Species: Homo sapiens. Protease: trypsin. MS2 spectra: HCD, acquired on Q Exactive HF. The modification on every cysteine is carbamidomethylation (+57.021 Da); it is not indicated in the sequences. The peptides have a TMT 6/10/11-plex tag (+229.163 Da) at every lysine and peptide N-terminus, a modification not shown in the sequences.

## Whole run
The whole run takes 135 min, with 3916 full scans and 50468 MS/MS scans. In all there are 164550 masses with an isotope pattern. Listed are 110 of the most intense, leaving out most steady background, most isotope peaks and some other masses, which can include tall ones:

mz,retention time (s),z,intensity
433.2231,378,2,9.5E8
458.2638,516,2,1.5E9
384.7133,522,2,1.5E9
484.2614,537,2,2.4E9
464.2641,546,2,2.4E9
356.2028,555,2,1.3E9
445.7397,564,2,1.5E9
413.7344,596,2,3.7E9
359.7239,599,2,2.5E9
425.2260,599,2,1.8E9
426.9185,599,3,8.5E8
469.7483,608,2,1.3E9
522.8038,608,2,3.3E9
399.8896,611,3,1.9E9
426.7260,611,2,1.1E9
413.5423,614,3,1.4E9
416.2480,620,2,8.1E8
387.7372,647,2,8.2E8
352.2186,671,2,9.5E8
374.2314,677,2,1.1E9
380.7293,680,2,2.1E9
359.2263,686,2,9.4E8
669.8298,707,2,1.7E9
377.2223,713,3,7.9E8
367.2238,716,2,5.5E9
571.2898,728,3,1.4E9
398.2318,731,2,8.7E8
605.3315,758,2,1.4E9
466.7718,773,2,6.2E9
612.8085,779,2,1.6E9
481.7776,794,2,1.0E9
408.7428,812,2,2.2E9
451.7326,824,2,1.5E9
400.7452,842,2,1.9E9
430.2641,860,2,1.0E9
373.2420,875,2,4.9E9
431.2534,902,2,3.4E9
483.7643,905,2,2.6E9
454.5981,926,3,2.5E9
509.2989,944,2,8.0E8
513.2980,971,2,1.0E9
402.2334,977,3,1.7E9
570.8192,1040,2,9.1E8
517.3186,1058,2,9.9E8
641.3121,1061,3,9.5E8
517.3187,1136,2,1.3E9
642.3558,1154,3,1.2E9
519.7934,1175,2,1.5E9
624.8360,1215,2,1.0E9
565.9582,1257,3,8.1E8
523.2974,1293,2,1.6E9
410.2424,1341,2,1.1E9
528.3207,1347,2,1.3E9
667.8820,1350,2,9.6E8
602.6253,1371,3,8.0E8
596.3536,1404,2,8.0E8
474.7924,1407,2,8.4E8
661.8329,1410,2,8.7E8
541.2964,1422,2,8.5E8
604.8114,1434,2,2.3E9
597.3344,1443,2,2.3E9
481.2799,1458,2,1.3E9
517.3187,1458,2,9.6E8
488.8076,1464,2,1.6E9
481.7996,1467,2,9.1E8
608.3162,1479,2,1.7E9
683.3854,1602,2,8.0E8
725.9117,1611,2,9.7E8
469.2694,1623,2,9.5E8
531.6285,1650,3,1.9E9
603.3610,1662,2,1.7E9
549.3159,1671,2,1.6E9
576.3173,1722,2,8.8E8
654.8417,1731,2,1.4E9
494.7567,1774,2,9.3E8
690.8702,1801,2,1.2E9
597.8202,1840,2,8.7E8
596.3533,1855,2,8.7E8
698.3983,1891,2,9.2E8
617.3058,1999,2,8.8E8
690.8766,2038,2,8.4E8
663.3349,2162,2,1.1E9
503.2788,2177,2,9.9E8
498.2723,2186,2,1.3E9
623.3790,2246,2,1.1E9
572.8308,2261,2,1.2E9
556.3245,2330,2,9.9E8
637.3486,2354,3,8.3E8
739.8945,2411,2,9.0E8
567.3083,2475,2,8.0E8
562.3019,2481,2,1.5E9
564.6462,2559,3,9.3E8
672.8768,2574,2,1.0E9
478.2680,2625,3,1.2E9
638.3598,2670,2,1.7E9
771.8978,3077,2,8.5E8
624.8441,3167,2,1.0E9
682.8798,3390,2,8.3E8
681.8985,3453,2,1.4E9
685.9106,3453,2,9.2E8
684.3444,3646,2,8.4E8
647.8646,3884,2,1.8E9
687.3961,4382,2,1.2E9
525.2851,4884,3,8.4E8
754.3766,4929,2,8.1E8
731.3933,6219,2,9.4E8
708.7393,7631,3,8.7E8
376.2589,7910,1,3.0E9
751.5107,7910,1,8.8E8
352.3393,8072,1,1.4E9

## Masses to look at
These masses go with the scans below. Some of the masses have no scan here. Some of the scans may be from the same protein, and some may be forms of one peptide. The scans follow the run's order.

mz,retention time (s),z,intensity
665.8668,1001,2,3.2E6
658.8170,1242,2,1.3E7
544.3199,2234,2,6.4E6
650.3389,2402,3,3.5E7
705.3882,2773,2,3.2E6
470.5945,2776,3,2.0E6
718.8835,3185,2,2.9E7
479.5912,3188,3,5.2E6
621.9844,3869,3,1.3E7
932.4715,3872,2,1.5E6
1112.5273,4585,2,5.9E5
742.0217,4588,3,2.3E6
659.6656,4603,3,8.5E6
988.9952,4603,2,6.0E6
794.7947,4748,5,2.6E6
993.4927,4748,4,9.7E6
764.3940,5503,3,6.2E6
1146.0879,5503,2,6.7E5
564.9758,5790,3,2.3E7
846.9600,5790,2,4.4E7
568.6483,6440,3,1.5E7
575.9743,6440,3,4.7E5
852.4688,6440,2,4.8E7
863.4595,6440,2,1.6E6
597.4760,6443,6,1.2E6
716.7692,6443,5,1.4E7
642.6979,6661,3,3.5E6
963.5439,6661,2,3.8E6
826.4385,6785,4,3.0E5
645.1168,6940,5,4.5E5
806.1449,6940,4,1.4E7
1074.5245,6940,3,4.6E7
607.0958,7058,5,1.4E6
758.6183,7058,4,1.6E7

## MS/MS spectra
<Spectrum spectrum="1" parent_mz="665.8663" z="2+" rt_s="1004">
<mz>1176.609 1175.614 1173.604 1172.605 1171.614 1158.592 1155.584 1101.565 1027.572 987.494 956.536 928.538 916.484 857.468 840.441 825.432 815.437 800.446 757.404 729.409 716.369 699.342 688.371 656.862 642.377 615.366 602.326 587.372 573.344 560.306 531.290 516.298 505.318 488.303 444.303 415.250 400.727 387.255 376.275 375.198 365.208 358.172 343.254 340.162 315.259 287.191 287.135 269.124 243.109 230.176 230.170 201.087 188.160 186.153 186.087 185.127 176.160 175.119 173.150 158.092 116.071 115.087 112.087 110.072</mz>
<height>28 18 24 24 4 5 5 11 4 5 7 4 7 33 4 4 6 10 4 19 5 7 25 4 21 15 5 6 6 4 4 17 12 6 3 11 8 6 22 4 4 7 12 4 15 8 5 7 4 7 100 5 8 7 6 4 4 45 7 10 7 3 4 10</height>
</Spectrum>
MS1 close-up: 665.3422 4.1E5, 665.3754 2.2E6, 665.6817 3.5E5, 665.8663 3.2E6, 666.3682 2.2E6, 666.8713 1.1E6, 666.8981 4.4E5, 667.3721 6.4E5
Proposed peptide: GQTVNAGVAER
Estimated probability: 99%
Runners-up: n/a
From: Menin (MEN1, O00255)
Peak identities: immonium R-NH3 112.09 | y1-NH3 158.09 | y1 175.12 | cleaved tag 230.17 | internal NAG 243.11 | y2-NH3 287.14 | b1 287.19 | y3-NH3 358.17 | y3 375.20 | a2 387.26 | b2 415.25 | a3 488.30 | b3 516.30 | y5 531.29 | a4 587.37 | y6 602.33 | b4 615.37 | prec-H2O^2 656.86 | y7-NH3 699.34 | y7 716.37 | b5 729.41 | b6 800.45 | y8 815.44 | b7-NH3 840.44 | b7 857.47 | y9 916.48 | a8 928.54 | b8 956.54 | b9 1027.57

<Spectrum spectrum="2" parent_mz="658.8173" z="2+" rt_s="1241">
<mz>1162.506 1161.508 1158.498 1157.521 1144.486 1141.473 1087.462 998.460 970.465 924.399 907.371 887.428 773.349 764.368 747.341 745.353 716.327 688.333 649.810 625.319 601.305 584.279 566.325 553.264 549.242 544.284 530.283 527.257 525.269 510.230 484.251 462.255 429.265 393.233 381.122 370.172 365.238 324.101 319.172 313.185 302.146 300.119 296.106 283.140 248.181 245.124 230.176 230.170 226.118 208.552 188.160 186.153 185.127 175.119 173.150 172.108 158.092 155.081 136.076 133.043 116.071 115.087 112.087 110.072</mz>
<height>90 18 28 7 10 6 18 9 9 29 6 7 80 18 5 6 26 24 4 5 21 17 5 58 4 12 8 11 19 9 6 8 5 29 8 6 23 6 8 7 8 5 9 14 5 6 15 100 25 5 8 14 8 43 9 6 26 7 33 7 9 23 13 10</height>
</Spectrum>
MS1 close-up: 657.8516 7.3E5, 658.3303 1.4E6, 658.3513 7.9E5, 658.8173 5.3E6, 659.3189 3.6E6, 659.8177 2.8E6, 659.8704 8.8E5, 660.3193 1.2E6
Proposed peptide: YCYGPQGSR
Estimated probability: 99%
Runners-up: n/a
From: Isoform 2 of Peptidyl-prolyl cis-trans isomerase FKBP8 (FKBP8, Q14318-2)
Peak identities: immonium R-NH3 112.09 | immonium C(cam) 133.04 | immonium Y 136.08 | internal GP 155.08 | y1-NH3 158.09 | y1 175.12 | internal PQ 226.12 | cleaved tag 230.17 | y2-NH3 245.12 | internal GPQ 283.14 | internal CY-CO 296.11 | y3-NH3 302.15 | y3 319.17 | internal CY 324.10 | a1 365.24 | internal PQGS 370.17 | internal CYG 381.12 | b1 393.23 | a2 525.27 | y5-NH3 527.26 | y5 544.28 | b2 553.26 | y6-NH3 584.28 | y6 601.31 | prec-H2O^2 649.81 | a3 688.33 | b3 716.33 | a4 745.35 | y7-NH3 747.34 | y7 764.37 | b4 773.35 | y8-NH3 907.37 | y8 924.40 | a6 970.47 | b6 998.46

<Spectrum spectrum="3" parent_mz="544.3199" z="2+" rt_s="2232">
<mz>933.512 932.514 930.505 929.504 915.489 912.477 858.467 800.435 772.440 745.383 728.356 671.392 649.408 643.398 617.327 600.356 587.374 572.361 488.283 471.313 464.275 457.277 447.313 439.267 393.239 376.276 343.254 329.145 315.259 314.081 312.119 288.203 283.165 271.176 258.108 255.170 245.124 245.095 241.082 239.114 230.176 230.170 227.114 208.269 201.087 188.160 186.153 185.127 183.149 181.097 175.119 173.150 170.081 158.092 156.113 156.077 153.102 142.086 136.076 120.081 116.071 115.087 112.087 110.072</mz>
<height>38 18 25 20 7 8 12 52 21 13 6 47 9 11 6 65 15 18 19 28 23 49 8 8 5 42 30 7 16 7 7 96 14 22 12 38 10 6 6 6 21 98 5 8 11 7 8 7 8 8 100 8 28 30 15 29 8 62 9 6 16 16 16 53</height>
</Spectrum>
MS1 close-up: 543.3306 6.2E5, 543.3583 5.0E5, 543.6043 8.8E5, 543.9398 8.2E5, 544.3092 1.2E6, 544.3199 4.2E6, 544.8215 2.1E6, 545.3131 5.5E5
Proposed peptide: LQEAELR
Estimated probability: 99%
Runners-up: n/a
From: A-kinase anchor protein 17A (AKAP17A, Q02040)
Peak identities: immonium R-NH3 112.09 | y1-NH3 158.09 | y1 175.12 | cleaved tag 230.17 | y2-NH3 271.18 | y2 288.20 | a1 315.26 | internal QEA 329.15 | b1 343.25 | b2 471.31 | y4 488.28 | a3 572.36 | b3 600.36 | y5 617.33 | a4 643.40 | b4 671.39 | y6-NH3 728.36 | y6 745.38 | a5 772.44 | b5 800.44

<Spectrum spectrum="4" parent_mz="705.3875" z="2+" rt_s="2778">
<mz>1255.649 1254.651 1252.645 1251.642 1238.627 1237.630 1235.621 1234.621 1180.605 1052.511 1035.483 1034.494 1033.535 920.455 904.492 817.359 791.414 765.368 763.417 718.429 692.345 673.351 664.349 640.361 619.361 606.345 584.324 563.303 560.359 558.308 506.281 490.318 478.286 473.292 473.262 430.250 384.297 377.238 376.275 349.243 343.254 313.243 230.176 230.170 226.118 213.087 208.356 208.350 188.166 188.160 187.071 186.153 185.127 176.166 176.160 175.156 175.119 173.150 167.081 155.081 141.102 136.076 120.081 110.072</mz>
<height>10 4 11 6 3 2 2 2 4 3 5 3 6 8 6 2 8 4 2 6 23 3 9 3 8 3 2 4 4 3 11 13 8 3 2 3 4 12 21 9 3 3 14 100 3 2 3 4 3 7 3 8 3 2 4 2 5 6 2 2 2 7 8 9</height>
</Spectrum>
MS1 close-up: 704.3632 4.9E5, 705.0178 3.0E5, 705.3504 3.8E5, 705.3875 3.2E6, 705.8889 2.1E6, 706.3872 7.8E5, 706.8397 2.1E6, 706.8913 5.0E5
Proposed peptide: FEGEVENK
Estimated probability: 99%
Runners-up: n/a
From: A-kinase anchor protein 17A (AKAP17A, Q02040)
Peak identities: immonium F 120.08 | cleaved tag 230.17 | a1 349.24 | y1 376.28 | b1 377.24 | y2-NH3 473.29 | a2 478.29 | y2 490.32 | b2 506.28 | b3 563.30 | y3 619.36 | a4 664.35 | b4 692.35 | y4 718.43 | a5 763.42 | b5 791.41 | y6 904.49 | b6 920.46 | y7 1033.54 | b7 1034.49

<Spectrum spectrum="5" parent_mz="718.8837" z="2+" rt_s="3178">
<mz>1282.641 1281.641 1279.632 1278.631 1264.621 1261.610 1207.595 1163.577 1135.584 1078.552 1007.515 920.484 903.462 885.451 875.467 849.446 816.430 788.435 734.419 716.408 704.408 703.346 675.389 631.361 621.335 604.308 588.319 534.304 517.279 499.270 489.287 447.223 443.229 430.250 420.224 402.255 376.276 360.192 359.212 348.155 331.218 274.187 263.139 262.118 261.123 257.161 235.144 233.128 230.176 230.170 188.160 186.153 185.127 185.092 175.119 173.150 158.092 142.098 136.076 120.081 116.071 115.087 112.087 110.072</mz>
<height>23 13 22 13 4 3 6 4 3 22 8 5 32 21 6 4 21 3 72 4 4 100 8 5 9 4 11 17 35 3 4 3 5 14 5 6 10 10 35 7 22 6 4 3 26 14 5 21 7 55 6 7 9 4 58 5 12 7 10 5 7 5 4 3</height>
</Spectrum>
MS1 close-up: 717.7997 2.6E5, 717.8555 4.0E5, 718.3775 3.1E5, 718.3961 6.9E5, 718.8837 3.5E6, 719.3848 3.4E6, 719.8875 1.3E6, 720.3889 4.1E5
Proposed peptide: EASADLSPYVR
Estimated probability: 99%
Runners-up: n/a
From: AP-3 complex subunit beta-1 (AP3B1, O00203)
Peak identities: immonium R-NH3 112.09 | immonium Y 136.08 | y1-NH3 158.09 | y1 175.12 | internal SP 185.09 | cleaved tag 230.17 | internal PY-CO 233.13 | internal YV-CO 235.14 | y2-NH3 257.16 | internal PY 261.12 | internal YV 263.14 | y2 274.19 | a1 331.22 | internal SPY 348.16 | b1 359.21 | internal PYV 360.19 | a2 402.26 | y3-NH3 420.22 | b2 430.25 | internal SPYV 447.22 | a3 489.29 | b3-H2O 499.27 | b3 517.28 | y4 534.30 | b4 588.32 | y5-NH3 604.31 | y5 621.34 | b5 703.35 | y6-H2O 716.41 | y6 734.42 | a6 788.44 | b6 816.43 | y7 849.45 | a7 875.47 | b7-H2O 885.45 | b7 903.46 | y8 920.48 | y9 1007.52 | y10 1078.55 | a9 1135.58 | b9 1163.58

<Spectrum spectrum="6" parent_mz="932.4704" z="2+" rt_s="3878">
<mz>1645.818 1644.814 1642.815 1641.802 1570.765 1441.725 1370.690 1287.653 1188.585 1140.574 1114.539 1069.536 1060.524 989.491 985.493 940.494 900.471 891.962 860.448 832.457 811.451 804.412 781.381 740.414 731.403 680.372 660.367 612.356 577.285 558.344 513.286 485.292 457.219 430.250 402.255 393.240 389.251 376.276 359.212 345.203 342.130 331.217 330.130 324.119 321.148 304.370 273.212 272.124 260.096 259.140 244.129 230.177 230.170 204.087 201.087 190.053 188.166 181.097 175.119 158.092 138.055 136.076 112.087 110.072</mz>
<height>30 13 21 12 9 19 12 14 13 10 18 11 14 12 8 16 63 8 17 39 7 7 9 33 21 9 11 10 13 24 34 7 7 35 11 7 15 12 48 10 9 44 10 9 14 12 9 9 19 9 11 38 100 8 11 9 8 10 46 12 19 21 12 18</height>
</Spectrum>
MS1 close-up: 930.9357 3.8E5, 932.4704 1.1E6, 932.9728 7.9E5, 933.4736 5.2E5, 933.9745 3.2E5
Proposed peptide: EAM[+15.9949]VQAEEAAAEITR
Estimated probability: 99%
Runners-up: n/a
From: Nucleolar protein 56 (NOP56, O00567)
Peak identities: immonium R-NH3 112.09 | y1-NH3 158.09 | y1 175.12 | cleaved tag 230.17 | y2-NH3 259.14 | internal EAA 272.12 | internal AEE 330.13 | a1 331.22 | b1 359.21 | y3 389.25 | a2 402.26 | b2 430.25 | b3-CH4SO 513.29 | b3 577.29 | b4-CH4SO 612.36 | y6 660.37 | y7 731.40 | b5-CH4SO 740.41 | b5 804.41 | b6-CH4SO 811.45 | y8 860.45 | prec-CH4SO^2 900.47 | b7-CH4SO 940.49 | y9 989.49 | y10 1060.52 | b8-CH4SO 1069.54 | b9-CH4SO 1140.57 | y11 1188.59 | y12 1287.65 | y13-CH4SO 1370.69 | y14-CH4SO 1441.73 | b13-H2O 1570.77

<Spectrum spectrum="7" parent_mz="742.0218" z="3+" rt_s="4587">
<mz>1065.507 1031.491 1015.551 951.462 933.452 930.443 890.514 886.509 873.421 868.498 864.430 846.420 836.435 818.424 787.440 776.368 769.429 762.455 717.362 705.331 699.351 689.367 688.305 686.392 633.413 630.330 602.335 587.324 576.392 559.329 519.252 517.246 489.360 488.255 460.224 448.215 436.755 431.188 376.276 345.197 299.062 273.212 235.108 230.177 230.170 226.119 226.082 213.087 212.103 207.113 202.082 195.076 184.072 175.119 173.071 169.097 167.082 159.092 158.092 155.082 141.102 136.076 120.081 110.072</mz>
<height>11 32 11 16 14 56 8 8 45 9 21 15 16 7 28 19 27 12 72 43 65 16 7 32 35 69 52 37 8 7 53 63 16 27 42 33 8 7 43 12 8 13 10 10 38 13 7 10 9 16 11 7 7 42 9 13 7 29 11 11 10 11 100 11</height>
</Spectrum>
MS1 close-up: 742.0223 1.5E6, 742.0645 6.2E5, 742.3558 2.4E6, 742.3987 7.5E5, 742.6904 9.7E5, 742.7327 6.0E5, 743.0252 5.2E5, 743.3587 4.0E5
Proposed peptide: DDGISFSNQTGPAWAGSER
Estimated probability: 99%
Runners-up: n/a
From: Eukaryotic translation initiation factor 2 subunit 2 (EIF2S2, P20042)
Peak identities: immonium F 120.08 | internal PA-CO 141.10 | internal GP 155.08 | y1-NH3 158.09 | immonium W 159.09 | internal PA 169.10 | y1 175.12 | internal SN-H2O 184.07 | internal SN 202.08 | internal SF-CO 207.11 | internal GPA 226.12 | cleaved tag 230.17 | internal SF 235.11 | b1 345.20 | y4-NH3 431.19 | y4 448.22 | b2 460.22 | b3 517.25 | y5 519.25 | a4 602.34 | b4 630.33 | y6-NH3 688.31 | a5 689.37 | b5-H2O 699.35 | y6 705.33 | b5 717.36 | y7 776.37 | a6 836.44 | b6-H2O 846.42 | b6 864.43 | y8 873.42 | y9 930.44 | b7-H2O 933.45 | b7 951.46 | y10 1031.49 | b8 1065.51

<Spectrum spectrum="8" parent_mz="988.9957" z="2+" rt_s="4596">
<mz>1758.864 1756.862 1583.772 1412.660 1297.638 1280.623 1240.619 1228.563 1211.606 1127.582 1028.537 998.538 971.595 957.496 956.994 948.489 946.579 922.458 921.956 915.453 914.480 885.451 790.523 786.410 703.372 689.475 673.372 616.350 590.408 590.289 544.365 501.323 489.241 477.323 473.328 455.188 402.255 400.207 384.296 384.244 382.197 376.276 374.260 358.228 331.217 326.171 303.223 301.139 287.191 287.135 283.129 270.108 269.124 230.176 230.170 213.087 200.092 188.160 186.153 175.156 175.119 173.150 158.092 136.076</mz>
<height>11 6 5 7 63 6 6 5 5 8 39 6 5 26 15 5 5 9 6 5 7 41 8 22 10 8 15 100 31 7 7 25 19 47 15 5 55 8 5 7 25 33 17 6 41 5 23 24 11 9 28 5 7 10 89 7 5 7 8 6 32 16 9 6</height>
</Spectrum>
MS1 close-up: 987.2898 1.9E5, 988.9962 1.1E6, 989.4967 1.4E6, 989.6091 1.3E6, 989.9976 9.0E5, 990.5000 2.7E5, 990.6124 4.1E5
Proposed peptide: TAVDGPDLEM[+15.9949]LTGQER
Estimated probability: 99%
Runners-up: n/a
From: Isoform 2 of Peptidyl-prolyl cis-trans isomerase FKBP8 (FKBP8, Q14318-2) (or a close relative)
Peak identities: y1-NH3 158.09 | y1 175.12 | cleaved tag 230.17 | internal DGP 270.11 | y2-NH3 287.14 | a1 303.22 | internal PDL 326.17 | b1 331.22 | a2 374.26 | b2-H2O 384.24 | b2 402.26 | a3 473.33 | y4 489.24 | b3 501.32 | y5 590.29 | b4 616.35 | b5 673.37 | y6 703.37 | y7-CH4SO 786.41 | b7 885.45 | y8-CH4SO 915.45 | prec-CH4SO^2 956.99 | prec-CH4SO^2 M+1 957.50 | b8 998.54 | y9-CH4SO 1028.54 | b9 1127.58 | y11-CH4SO 1240.62 | y12-CH4SO 1297.64 | y13-CH4SO 1412.66

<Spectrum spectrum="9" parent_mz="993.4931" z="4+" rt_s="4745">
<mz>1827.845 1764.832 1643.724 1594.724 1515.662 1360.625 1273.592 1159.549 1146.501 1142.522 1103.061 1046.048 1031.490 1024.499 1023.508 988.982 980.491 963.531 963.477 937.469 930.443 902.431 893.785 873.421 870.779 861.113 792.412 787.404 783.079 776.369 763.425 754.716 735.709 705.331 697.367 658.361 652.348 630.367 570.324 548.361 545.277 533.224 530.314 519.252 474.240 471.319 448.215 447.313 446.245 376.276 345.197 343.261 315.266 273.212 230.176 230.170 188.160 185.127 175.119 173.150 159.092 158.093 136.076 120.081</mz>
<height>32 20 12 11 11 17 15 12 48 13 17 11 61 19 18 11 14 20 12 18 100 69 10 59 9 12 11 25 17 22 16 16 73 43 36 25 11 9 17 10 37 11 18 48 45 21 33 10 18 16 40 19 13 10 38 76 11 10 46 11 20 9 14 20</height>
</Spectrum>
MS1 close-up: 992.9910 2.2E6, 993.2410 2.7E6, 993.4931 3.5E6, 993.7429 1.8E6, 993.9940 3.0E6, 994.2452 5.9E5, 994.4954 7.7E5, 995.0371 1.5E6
Proposed peptide: DEALEDEDNKKDDGISFSNQTGPAWAGSER with an M+2 precursor
Estimated probability: 99%
Runners-up: n/a
From: Eukaryotic translation initiation factor 2 subunit 2 (EIF2S2, P20042)
Peak identities: immonium F 120.08 | y1-NH3 158.09 | immonium W 159.09 | y1 175.12 | internal AL 185.13 | cleaved tag 230.17 | b1 345.20 | a2 446.25 | y4 448.22 | b2 474.24 | y5 519.25 | b3 545.28 | a4 630.37 | b4 658.36 | b12^3 697.37 | y6 705.33 | b13^3 735.71 | b14^3 754.72 | y7 776.37 | b5 787.40 | b15^3 792.41 | y8 873.42 | b6 902.43 | y9 930.44 | b19^3 937.47 | b13^2 1103.06 | y11-NH3 1142.52 | b8 1146.50 | y11 1159.55 | y12 1273.59 | y13 1360.63 | y15 1594.72 | y17 1764.83

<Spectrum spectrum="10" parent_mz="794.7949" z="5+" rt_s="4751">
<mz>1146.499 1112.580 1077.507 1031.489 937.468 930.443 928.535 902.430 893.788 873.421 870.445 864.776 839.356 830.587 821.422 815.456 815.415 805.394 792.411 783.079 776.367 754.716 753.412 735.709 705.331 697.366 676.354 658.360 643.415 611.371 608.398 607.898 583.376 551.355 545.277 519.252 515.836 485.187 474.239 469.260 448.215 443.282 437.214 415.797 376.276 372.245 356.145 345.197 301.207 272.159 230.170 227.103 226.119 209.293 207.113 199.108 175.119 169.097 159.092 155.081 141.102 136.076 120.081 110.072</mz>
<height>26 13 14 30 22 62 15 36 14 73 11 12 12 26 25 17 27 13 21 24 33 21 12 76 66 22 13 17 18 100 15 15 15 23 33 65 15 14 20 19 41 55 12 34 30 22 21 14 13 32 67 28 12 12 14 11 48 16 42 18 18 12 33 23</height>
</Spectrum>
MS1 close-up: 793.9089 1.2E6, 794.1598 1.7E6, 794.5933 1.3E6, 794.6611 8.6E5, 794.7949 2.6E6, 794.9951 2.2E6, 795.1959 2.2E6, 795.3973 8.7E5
Proposed peptide: DEALEDEDNKKDDGISFSNQTGPAWAGSER with an M+1 precursor
Estimated probability: 98%
Runners-up: n/a
From: Eukaryotic translation initiation factor 2 subunit 2 (EIF2S2, P20042)
Peak identities: immonium F 120.08 | internal PA-CO 141.10 | internal GP 155.08 | immonium W 159.09 | internal PA 169.10 | y1 175.12 | internal GPA 226.12 | cleaved tag 230.17 | b1 345.20 | y8^2 437.21 | y4 448.22 | b2 474.24 | y5 519.25 | b3 545.28 | b4 658.36 | b12^3 697.37 | y6 705.33 | b13^3 735.71 | b14^3 754.72 | y7 776.37 | b15^3 792.41 | b16^3 821.42 | b17^3 870.45 | y8 873.42 | b6 902.43 | y9 930.44 | b19^3 937.47 | b8 1146.50

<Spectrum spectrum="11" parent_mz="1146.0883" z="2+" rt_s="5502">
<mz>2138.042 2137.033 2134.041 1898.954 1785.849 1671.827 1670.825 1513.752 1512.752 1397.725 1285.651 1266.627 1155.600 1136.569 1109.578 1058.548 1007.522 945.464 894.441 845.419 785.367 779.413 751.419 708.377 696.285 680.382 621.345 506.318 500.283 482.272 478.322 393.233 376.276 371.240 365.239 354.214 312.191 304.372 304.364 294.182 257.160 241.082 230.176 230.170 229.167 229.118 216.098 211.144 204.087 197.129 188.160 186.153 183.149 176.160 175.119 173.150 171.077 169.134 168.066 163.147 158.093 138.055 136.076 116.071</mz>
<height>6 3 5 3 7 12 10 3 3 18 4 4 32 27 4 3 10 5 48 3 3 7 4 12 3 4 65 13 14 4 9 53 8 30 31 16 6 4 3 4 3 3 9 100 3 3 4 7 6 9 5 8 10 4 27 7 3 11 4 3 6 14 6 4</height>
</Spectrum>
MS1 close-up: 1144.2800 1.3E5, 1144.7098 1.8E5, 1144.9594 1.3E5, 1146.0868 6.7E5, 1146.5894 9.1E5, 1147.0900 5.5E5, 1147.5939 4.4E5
Proposed peptide: YIDSADLEPITSQEEPVR
Estimated probability: 99%
Runners-up: n/a
From: CTP synthase 1 (CTPS1, P17812)
Peak identities: immonium Y 136.08 | y1-NH3 158.09 | internal PV-CO 169.13 | y1 175.12 | internal PI-CO 183.15 | internal PV 197.13 | internal PI 211.14 | internal SQ 216.10 | internal ID 229.12 | cleaved tag 230.17 | y2-NH3 257.16 | internal PIT-H2O 294.18 | internal PIT 312.19 | y3-NH3 354.21 | a1 365.24 | y3 371.24 | b1 393.23 | a2 478.32 | y4-H2O 482.27 | y4 500.28 | b2 506.32 | b3 621.35 | a4 680.38 | b4 708.38 | a5 751.42 | b5 779.41 | b6 894.44 | y8 945.46 | b7 1007.52 | y9 1058.55 | b8 1136.57 | y10 1155.60 | y11-H2O 1266.63 | y12 1397.73 | y13 1512.75 | y13 M+1 1513.75 | y15 1670.83 | y15 M+1 1671.83 | y16 1785.85

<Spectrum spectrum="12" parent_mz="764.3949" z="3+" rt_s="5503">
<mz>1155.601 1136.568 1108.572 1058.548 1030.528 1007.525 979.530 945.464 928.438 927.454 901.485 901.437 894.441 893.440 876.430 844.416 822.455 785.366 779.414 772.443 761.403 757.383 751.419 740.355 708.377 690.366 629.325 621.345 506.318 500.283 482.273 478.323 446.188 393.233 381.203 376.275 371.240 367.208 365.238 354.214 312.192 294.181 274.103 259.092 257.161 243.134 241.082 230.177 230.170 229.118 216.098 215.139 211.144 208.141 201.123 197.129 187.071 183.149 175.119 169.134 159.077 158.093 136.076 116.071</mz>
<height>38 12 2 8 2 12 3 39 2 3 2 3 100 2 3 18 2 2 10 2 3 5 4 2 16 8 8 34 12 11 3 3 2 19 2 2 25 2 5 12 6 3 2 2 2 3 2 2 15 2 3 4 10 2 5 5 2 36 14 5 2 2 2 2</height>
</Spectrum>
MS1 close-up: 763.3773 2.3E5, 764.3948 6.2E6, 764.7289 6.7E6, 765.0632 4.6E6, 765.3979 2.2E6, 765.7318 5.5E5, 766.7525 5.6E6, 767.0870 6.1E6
The same neutral mass as scan 11, at another charge and at about the same time. Recurring here: that scan's b7, b8, y1, y3, y4, y8, y9 and y10.
Proposed peptide: YIDSADLEPITSQEEPVR
Estimated probability: 99%
Runners-up: n/a
From: CTP synthase 1 (CTPS1, P17812)
Peak identities: immonium Y 136.08 | y1-NH3 158.09 | internal SA 159.08 | internal PV-CO 169.13 | y1 175.12 | internal PI-CO 183.15 | internal AD 187.07 | internal PV 197.13 | internal ID-CO 201.12 | internal PI 211.14 | internal IT 215.14 | internal SQ 216.10 | internal ID 229.12 | cleaved tag 230.17 | internal EE-H2O 241.08 | internal LE 243.13 | y2-NH3 257.16 | internal EE 259.09 | internal DSA 274.10 | internal PIT-H2O 294.18 | internal PIT 312.19 | y3-NH3 354.21 | a1 365.24 | y3 371.24 | b1 393.23 | internal TSQE 446.19 | a2 478.32 | y4-H2O 482.27 | y4 500.28 | b2 506.32 | b3 621.35 | y5 629.33 | b4-H2O 690.37 | b4 708.38 | y6-NH3 740.36 | a5 751.42 | y6 757.38 | b5-H2O 761.40 | b5 779.41 | y7 844.42 | b6-H2O 876.43 | b6 894.44 | y8-H2O 927.45 | y8-NH3 928.44 | y8 945.46 | a7 979.53 | b7 1007.53 | y9 1058.55 | a8 1108.57 | b8 1136.57 | y10 1155.60

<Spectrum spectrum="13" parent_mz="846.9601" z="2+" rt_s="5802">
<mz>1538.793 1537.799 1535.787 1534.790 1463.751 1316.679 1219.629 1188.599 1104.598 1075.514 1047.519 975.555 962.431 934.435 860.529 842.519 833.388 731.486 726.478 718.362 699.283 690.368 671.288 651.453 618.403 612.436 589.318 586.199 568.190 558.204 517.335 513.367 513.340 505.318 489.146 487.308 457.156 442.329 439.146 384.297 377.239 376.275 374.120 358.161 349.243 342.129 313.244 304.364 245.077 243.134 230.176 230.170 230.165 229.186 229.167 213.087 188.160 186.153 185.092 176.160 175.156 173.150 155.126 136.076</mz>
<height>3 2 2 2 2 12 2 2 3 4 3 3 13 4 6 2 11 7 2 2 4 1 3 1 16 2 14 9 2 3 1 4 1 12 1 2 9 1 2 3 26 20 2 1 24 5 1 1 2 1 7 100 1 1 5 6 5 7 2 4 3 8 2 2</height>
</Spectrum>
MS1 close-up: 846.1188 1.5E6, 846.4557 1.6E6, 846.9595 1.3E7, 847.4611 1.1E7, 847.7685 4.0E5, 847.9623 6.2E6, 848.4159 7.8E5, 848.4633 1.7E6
Proposed peptide: FPDEDEILEK
Estimated probability: 99%
Runners-up: n/a
From: Eukaryotic translation initiation factor 2 subunit 2 (EIF2S2, P20042)
Peak identities: internal PD-CO 185.09 | internal PD 213.09 | cleaved tag 230.17 | internal EI 243.13 | internal DE 245.08 | internal PDE 342.13 | a1 349.24 | internal DEI 358.16 | internal EDE 374.12 | y1 376.28 | b1 377.24 | internal PDED 457.16 | y2-H2O 487.31 | internal DEDE 489.15 | y2 505.32 | internal PDEDE 586.20 | b3 589.32 | y3 618.40 | a4 690.37 | internal PDEDEI 699.28 | b4 718.36 | y4 731.49 | b5 833.39 | y5-H2O 842.52 | y5 860.53 | a6 934.44 | b6 962.43 | y6 975.56 | a7 1047.52 | b7 1075.51 | y7 1104.60 | b8 1188.60 | y8 1219.63 | y9 1316.68

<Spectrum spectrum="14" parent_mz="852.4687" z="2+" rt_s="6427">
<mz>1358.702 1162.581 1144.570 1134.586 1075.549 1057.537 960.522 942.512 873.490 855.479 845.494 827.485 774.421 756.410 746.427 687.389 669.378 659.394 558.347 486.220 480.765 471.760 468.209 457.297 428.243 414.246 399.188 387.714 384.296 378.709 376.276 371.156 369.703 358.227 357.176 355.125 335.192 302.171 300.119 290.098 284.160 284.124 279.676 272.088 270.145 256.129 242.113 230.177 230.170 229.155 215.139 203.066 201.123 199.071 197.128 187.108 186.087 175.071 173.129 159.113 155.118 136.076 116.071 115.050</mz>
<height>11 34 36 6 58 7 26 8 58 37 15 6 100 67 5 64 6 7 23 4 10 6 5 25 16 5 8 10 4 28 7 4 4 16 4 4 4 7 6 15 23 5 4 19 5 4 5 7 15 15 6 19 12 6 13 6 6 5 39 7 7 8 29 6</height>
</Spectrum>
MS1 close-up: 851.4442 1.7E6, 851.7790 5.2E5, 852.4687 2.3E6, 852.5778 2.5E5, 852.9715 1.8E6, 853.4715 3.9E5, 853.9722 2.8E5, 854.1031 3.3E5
Proposed peptide: QVTESVSDSITVLP
Estimated probability: 99%
Runners-up: n/a
From: Protein CutA (CUTA, O60888)
Peak identities: y1 116.07 | internal SV-CO 159.11 | internal VT-CO 173.13 | internal SD-CO 175.07 | internal SV 187.11 | internal IT-H2O 197.13 | internal VT 201.12 | internal SD 203.07 | internal IT 215.14 | y2 229.16 | cleaved tag 230.17 | internal SDS-H2O 272.09 | internal SIT-H2O 284.16 | internal SDS 290.10 | internal SIT 302.17 | b1 358.23 | b2 457.30 | b3 558.35 | a4 659.39 | b4-H2O 669.38 | b4 687.39 | a5 746.43 | b5-H2O 756.41 | b5 774.42 | a6 845.49 | b6-H2O 855.48 | b6 873.49 | b7-H2O 942.51 | b7 960.52 | b8-H2O 1057.54 | b8 1075.55 | a9 1134.59 | b9-H2O 1144.57 | b9 1162.58 | b11-H2O 1358.70

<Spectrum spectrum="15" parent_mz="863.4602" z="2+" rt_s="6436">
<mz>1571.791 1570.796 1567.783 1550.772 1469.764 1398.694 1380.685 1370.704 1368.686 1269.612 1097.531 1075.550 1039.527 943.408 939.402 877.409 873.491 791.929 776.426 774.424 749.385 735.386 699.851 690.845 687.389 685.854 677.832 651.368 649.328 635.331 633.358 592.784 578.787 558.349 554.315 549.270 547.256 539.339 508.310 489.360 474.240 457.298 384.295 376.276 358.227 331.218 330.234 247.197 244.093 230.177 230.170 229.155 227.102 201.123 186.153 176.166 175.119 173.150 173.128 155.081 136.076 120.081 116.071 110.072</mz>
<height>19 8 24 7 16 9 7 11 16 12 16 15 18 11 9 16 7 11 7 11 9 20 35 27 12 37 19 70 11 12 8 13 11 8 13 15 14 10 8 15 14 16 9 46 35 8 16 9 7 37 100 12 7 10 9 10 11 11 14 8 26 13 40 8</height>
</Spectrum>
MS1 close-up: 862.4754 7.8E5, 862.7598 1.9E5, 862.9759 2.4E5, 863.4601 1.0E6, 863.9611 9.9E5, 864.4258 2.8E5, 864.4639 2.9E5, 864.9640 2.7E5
Compared with scan 14, this peptide measures about 21.98 Da heavier. The peaks in common include that scan's b1, b2, b3, b4, b5, b6, y1 and y2. Moved by the same mass: scan 14's b8 to 1097.53.
Proposed peptide: QVTESVSDSITVLP, carrying a sodium ion in place of a proton (+21.982 Da) at an undetermined site
Estimated probability: 90%
Runners-up: n/a
From: Protein CutA (CUTA, O60888)
Peak identities: y1 116.07 | y2 229.16 | cleaved tag 230.17 | a1 330.23 | b1 358.23 | b2 457.30 | b3 558.35 | b4 687.39 | b5 774.42 | b6 873.49 | y10 1039.53 | b8 1097.53 | y12 1269.61 | y13 1368.69 | a11 1370.70 | b11-H2O 1380.69 | b11 1398.69

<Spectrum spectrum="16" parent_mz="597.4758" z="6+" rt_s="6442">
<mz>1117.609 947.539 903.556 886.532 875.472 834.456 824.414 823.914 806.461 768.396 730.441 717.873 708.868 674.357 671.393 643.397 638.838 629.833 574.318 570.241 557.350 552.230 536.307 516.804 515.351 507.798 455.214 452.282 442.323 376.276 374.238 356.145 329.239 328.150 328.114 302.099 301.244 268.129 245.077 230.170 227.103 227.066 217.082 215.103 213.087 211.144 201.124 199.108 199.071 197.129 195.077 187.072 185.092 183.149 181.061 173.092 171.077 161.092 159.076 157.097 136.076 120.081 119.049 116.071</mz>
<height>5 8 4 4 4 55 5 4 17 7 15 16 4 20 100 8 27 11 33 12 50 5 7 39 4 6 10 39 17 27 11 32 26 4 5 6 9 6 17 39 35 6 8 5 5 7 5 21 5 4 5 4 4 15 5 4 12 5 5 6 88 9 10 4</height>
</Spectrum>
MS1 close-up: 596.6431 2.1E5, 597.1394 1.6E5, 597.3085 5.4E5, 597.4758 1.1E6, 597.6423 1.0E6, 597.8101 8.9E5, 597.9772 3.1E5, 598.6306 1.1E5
Proposed peptide: VLDNYLTSPLPEEVDETSAEDEGVSQRK with an M+1 precursor
Estimated probability: 99%
Runners-up: n/a
From: Chloride intracellular channel protein 1 (CLIC1, O00299)
Peak identities: immonium Y 136.08 | internal GV 157.10 | internal SA 159.08 | internal PL-CO 183.15 | internal SP 185.09 | internal EG 187.07 | internal PE-CO 199.11 | internal PL 211.14 | internal VD 215.10 | internal DE-CO 217.08 | internal DE-H2O 227.07 | internal PE 227.10 | cleaved tag 230.17 | internal DE 245.08 | a1 301.24 | internal DEG 302.10 | b1 329.24 | internal PEE 356.15 | y4^2 374.24 | y1 376.28 | b2 442.32 | y6^2 452.28 | internal PEEV 455.21 | y7-H2O^2 507.80 | y2-NH3 515.35 | y7^2 516.80 | b3 557.35 | internal PEEVD 570.24 | y8^2 574.32 | y9-H2O^2 629.83 | y9^2 638.84 | a4 643.40 | b4 671.39 | y10^2 674.36 | y11-H2O^2 708.87 | y11^2 717.87 | y4-NH3 730.44 | y12^2 768.40 | a5 806.46 | y13-H2O^2 823.91 | y13-H2O^2 M+1 824.41 | b5 834.46 | y6-NH3 886.53 | y6 903.56 | b6 947.54 | b8-H2O 1117.61

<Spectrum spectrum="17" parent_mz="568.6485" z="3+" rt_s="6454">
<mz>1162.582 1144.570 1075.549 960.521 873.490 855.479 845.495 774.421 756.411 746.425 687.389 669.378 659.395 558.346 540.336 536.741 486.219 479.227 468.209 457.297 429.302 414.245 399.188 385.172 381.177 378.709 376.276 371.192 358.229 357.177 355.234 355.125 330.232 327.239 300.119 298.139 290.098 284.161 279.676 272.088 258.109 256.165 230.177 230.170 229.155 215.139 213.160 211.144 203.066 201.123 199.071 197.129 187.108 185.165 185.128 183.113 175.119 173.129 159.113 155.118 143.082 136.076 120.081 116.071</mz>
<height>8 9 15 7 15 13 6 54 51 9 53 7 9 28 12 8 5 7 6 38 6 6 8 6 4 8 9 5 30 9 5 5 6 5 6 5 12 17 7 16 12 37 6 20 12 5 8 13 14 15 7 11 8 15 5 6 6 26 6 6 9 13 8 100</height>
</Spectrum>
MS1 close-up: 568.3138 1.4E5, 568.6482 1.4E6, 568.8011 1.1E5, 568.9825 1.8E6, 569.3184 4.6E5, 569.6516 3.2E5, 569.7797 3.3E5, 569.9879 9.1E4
The same neutral mass as scan 14, at another charge and at about the same time. Shared peaks include scan 14's b4, b5, b6, b7, b8, b9, y1 and y2.
Proposed peptide: QVTESVSDSITVLP
Estimated probability: 99%
Runners-up: n/a
From: Protein CutA (CUTA, O60888)
Peak identities: y1 116.07 | internal SV-CO 159.11 | internal VT-CO 173.13 | internal VT-H2O 183.11 | internal VL-CO 185.17 | internal SV 187.11 | internal IT-H2O 197.13 | internal VT 201.12 | internal SD 203.07 | y2-H2O 211.14 | internal VL 213.16 | internal IT 215.14 | y2 229.16 | cleaved tag 230.17 | internal SDS-H2O 272.09 | internal SDS 290.10 | a1 330.23 | b1 358.23 | a2 429.30 | b2 457.30 | b3-H2O 540.34 | b3 558.35 | a4 659.40 | b4-H2O 669.38 | b4 687.39 | a5 746.43 | b5-H2O 756.41 | b5 774.42 | a6 845.50 | b6-H2O 855.48 | b6 873.49 | b7 960.52 | b8 1075.55 | b9-H2O 1144.57 | b9 1162.58

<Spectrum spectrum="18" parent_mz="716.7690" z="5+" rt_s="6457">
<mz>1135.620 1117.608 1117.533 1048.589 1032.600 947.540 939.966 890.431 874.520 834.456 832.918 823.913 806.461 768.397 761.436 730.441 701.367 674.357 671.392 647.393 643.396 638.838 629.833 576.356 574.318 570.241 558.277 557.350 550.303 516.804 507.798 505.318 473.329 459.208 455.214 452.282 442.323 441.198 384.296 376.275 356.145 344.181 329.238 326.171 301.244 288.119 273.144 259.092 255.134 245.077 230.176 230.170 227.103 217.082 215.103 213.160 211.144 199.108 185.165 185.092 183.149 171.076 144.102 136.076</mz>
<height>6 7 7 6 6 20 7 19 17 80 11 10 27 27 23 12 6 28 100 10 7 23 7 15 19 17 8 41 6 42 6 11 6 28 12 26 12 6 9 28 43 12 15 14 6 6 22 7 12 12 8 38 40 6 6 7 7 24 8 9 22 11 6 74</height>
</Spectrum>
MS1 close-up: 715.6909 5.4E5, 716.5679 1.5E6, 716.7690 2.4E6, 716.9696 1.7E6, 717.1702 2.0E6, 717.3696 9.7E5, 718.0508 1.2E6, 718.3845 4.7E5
Proposed peptide: VLDNYLTSPLPEEVDETSAEDEGVSQRK with an M+1 precursor
Estimated probability: 99%
Runners-up: n/a
From: Chloride intracellular channel protein 1 (CLIC1, O00299)
Peak identities: immonium Y 136.08 | internal PL-CO 183.15 | internal SP 185.09 | internal PE-CO 199.11 | internal PL 211.14 | internal VD 215.10 | internal DE-CO 217.08 | internal PE 227.10 | cleaved tag 230.17 | internal DE 245.08 | internal EE 259.09 | internal SAE 288.12 | a1 301.24 | b1 329.24 | internal PEE 356.15 | y1 376.28 | b2 442.32 | y6^2 452.28 | internal PEEV 455.21 | y7-H2O^2 507.80 | y7^2 516.80 | b3 557.35 | internal PEEVD 570.24 | y8^2 574.32 | y9-H2O^2 629.83 | y9^2 638.84 | a4 643.40 | b4 671.39 | y10^2 674.36 | y4-NH3 730.44 | y12^2 768.40 | a5 806.46 | y13-H2O^2 823.91 | y13^2 832.92 | b5 834.46 | y14^2 890.43 | y15^2 939.97 | b6 947.54 | y7 1032.60 | b7 1048.59 | y18^2 1117.53 | b8-H2O 1117.61 | b8 1135.62

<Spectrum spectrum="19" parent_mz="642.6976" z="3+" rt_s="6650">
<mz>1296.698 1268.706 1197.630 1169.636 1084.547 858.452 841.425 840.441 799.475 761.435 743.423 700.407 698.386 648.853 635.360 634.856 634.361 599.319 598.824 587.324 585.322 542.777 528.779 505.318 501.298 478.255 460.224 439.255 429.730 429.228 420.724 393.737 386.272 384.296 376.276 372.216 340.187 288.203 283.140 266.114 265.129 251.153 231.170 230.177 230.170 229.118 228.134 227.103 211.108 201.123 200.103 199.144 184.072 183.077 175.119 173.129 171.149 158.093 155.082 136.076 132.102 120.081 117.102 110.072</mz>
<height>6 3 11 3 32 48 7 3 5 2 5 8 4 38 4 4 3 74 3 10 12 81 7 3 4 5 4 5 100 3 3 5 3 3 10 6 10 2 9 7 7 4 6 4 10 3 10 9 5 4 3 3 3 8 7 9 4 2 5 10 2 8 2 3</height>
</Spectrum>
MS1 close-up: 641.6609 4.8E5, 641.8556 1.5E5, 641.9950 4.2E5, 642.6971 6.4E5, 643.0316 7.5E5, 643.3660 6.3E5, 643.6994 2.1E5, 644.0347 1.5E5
Proposed peptide: RDIEDPEIVVQATVL
Estimated probability: 99%
Runners-up: n/a
From: Pyridoxal kinase (PDXK, O00764)
Peak identities: y1 132.10 | internal VV-CO 171.15 | internal TV-CO 173.13 | internal VV 199.14 | internal QA 200.10 | internal TV 201.12 | internal PE 227.10 | internal VQ 228.13 | internal DI 229.12 | cleaved tag 230.17 | y2 231.17 | b2^2 251.15 | internal PEI 340.19 | b4^2 372.22 | b1 386.27 | b5-H2O^2 420.72 | b5^2 429.73 | internal PEIV 439.26 | b6^2 478.26 | b2 501.30 | b7^2 542.78 | b8^2 599.32 | b9^2 648.85 | b10^2 698.39 | b4 743.42 | b5-H2O 840.44 | b5-NH3 841.43 | b5 858.45 | b7 1084.55 | a8 1169.64 | b8 1197.63 | a9 1268.71 | b9 1296.70

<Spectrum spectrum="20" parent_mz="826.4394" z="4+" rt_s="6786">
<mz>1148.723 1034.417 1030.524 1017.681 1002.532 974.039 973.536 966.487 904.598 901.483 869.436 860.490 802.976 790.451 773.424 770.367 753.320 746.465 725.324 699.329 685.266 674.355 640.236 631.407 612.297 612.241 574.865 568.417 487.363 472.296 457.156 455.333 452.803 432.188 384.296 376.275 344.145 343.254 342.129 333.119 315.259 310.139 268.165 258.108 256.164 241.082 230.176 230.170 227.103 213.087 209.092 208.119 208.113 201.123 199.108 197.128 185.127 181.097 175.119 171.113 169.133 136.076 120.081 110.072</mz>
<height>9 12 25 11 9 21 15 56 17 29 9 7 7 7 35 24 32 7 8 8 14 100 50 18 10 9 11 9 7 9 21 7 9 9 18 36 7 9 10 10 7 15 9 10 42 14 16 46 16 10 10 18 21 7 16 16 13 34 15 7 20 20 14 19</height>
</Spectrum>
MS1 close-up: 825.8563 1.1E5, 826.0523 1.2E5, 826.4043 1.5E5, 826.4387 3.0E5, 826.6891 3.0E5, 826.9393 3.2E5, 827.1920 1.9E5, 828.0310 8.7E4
Proposed peptide: IESDVQEPTEPEDDLDIMLGNKK
Estimated probability: 99%
Runners-up: n/a
From: Eukaryotic translation initiation factor 2 subunit 2 (EIF2S2, P20042)
Peak identities: cleaved tag 230.17 | a1 315.26 | internal PED 342.13 | b1 343.25 | internal DDL 344.15 | y1 376.28 | y4^2 452.80 | internal PEDD 457.16 | b2 472.30 | y6^2 574.87 | y7^2 631.41 | b4 674.36 | internal PEDDLD 685.27 | b5 773.42 | y10^2 802.98 | y11^2 860.49 | b6 901.48 | y4 904.60 | y13^2 973.54 | y13^2 M+1 974.04 | a7 1002.53 | y5 1017.68 | b7 1030.52 | y6 1148.72

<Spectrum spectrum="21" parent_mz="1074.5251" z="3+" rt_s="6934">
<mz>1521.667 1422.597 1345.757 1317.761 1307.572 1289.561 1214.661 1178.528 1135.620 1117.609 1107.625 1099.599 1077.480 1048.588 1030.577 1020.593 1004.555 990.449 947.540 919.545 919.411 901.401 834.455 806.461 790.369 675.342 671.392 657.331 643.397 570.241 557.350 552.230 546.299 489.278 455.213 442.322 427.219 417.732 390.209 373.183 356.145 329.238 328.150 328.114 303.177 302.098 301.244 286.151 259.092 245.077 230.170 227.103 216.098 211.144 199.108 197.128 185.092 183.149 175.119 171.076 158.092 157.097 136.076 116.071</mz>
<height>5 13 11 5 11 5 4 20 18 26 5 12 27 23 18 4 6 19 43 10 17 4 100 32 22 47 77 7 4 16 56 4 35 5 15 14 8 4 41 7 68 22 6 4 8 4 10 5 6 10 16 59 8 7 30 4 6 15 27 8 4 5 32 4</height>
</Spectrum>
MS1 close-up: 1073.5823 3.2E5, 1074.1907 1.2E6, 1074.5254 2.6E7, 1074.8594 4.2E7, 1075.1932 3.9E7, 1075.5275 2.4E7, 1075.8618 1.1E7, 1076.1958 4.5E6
Proposed peptide: VLDNYLTSPLPEEVDETSAEDEGVSQR
Estimated probability: 99%
Runners-up: n/a
From: Chloride intracellular channel protein 1 (CLIC1, O00299)
Peak identities: immonium Y 136.08 | internal GV 157.10 | y1-NH3 158.09 | y1 175.12 | internal PL-CO 183.15 | internal SP 185.09 | internal PE-CO 199.11 | internal PL 211.14 | internal SQ 216.10 | internal PE 227.10 | cleaved tag 230.17 | internal DE 245.08 | internal EE 259.09 | y2-NH3 286.15 | a1 301.24 | internal DEG 302.10 | y2 303.18 | b1 329.24 | internal PEE 356.15 | y3-NH3 373.18 | y3 390.21 | b2 442.32 | internal PEEV 455.21 | y4 489.28 | y5 546.30 | b3 557.35 | internal PEEVD 570.24 | a4 643.40 | y6-H2O 657.33 | b4 671.39 | y6 675.34 | y7 790.37 | a5 806.46 | b5 834.46 | y8-H2O 901.40 | y8 919.41 | a6 919.55 | b6 947.54 | y9 990.45 | a7 1020.59 | b7-H2O 1030.58 | b7 1048.59 | y10 1077.48 | a8 1107.63 | b8-H2O 1117.61 | b8 1135.62 | y11 1178.53 | b9-H2O 1214.66 | y12-H2O 1289.56 | y12 1307.57 | a10 1317.76 | b10 1345.76 | y13 1422.60 | y14 1521.67

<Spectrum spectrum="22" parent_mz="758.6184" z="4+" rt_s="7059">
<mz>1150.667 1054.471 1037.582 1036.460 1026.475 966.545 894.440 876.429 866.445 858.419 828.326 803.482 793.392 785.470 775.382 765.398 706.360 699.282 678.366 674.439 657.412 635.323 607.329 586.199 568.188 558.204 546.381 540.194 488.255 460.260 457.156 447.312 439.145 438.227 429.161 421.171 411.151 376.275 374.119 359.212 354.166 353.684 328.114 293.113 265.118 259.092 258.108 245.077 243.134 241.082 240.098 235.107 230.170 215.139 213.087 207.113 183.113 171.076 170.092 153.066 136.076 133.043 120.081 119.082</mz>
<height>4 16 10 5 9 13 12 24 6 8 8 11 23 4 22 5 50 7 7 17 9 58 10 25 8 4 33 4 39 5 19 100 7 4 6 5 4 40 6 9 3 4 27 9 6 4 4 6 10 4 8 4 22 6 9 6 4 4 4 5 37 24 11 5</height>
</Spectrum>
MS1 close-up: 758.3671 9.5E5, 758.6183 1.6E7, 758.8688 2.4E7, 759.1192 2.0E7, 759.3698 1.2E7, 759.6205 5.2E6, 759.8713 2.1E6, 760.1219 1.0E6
Proposed peptide: EEFASTCPDDEEIELAYEQVAK
Estimated probability: 99%
Runners-up: n/a
From: Chloride intracellular channel protein 1 (CLIC1, O00299)
Peak identities: immonium F 120.08 | immonium C(cam) 133.04 | immonium Y 136.08 | internal AY-CO 207.11 | internal PD 213.09 | internal EI-CO 215.14 | cleaved tag 230.17 | internal AY 235.11 | internal EQ-H2O 240.10 | internal EE-H2O 241.08 | internal EI 243.13 | internal DE 245.08 | internal EQ 258.11 | internal EE 259.09 | internal YE-CO 265.12 | internal YE 293.11 | internal PDD 328.11 | b1 359.21 | internal DEE 374.12 | y1 376.28 | internal YEQ 421.17 | y2 447.31 | internal PDDE 457.16 | a2 460.26 | b2 488.26 | y3 546.38 | internal PDDEE 586.20 | a3 607.33 | b3 635.32 | y4-NH3 657.41 | y4 674.44 | a4 678.37 | internal PDDEEI 699.28 | b4 706.36 | a5 765.40 | b5-H2O 775.38 | y5-H2O 785.47 | b5 793.39 | y5 803.48 | a6 866.45 | b6-H2O 876.43 | b6 894.44 | y6 966.55 | a7 1026.48 | b7-H2O 1036.46 | y7 1037.58 | b7 1054.47 | y8 1150.67

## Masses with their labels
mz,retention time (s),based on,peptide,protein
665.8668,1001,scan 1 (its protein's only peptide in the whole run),GQTVNAGVAER,MEN1 (rests on one peptide)
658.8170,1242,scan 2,YCYGPQGSR,FKBP8
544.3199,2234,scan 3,LQEAELR,AKAP17A
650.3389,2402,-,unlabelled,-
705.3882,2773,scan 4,FEGEVENK,AKAP17A
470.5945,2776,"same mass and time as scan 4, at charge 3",FEGEVENK,AKAP17A
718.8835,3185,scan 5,EASADLSPYVR,AP3B1
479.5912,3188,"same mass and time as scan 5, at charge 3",EASADLSPYVR,AP3B1
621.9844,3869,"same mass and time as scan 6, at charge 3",EAM[+15.9949]VQAEEAAAEITR,NOP56
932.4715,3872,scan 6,EAM[+15.9949]VQAEEAAAEITR,NOP56
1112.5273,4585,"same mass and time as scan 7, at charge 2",DDGISFSNQTGPAWAGSER,EIF2S2
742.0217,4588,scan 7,DDGISFSNQTGPAWAGSER,EIF2S2
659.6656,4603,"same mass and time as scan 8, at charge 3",TAVDGPDLEM[+15.9949]LTGQER,FKBP8 (or a close relative)
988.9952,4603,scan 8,TAVDGPDLEM[+15.9949]LTGQER,FKBP8 (or a close relative)
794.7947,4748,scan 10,DEALEDEDNKKDDGISFSNQTGPAWAGSER with an M+1 precursor,EIF2S2
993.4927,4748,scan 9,DEALEDEDNKKDDGISFSNQTGPAWAGSER with an M+2 precursor,EIF2S2
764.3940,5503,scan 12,YIDSADLEPITSQEEPVR,CTPS1
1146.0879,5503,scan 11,YIDSADLEPITSQEEPVR,CTPS1
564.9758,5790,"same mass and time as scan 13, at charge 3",FPDEDEILEK,EIF2S2
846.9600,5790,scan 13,FPDEDEILEK,EIF2S2
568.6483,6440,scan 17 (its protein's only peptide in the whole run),QVTESVSDSITVLP,CUTA (rests on one peptide)
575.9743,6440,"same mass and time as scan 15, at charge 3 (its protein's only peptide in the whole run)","QVTESVSDSITVLP and a sodium ion in place of a proton (+21.982 Da), position not fixed by the fragments",CUTA (rests on one peptide)
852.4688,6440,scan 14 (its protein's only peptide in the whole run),QVTESVSDSITVLP,CUTA (rests on one peptide)
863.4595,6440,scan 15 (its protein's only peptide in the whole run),QVTESVSDSITVLP with a sodium ion in place of a proton (+21.982 Da) (unlocalised),CUTA (rests on one peptide)
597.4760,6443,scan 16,VLDNYLTSPLPEEVDETSAEDEGVSQRK with an M+1 precursor,CLIC1
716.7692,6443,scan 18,VLDNYLTSPLPEEVDETSAEDEGVSQRK with an M+1 precursor,CLIC1
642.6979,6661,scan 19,RDIEDPEIVVQATVL,PDXK
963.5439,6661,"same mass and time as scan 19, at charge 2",RDIEDPEIVVQATVL,PDXK
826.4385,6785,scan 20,IESDVQEPTEPEDDLDIMLGNKK,EIF2S2
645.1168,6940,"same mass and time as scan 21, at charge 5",VLDNYLTSPLPEEVDETSAEDEGVSQR,CLIC1
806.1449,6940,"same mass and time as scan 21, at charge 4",VLDNYLTSPLPEEVDETSAEDEGVSQR,CLIC1
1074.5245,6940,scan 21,VLDNYLTSPLPEEVDETSAEDEGVSQR,CLIC1
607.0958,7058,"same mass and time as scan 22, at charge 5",EEFASTCPDDEEIELAYEQVAK,CLIC1
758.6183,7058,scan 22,EEFASTCPDDEEIELAYEQVAK,CLIC1

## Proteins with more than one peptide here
- Scans 2 and 8: 2 peptides of Isoform 2 of Peptidyl-prolyl cis-trans isomerase FKBP8 (FKBP8, Q14318-2). These scans cover residues 177-185 and 203-218 of its 413 residues. 1 of the peptides could also come from a close relative.
- Scans 3 and 4: 2 peptides of A-kinase anchor protein 17A (AKAP17A, Q02040). These scans cover residues 79-86 and 409-415 of its 695 residues.
- Scans 7, 9, 10, 13 and 20: 4 peptides of Eukaryotic translation initiation factor 2 subunit 2 (EIF2S2, P20042). These scans cover residues 103-125 and 133-172 of its 333 residues.
- Scans 16, 18, 21 and 22: 3 peptides of Chloride intracellular channel protein 1 (CLIC1, O00299). These scans cover residues 139-166 and 217-238 of its 241 residues.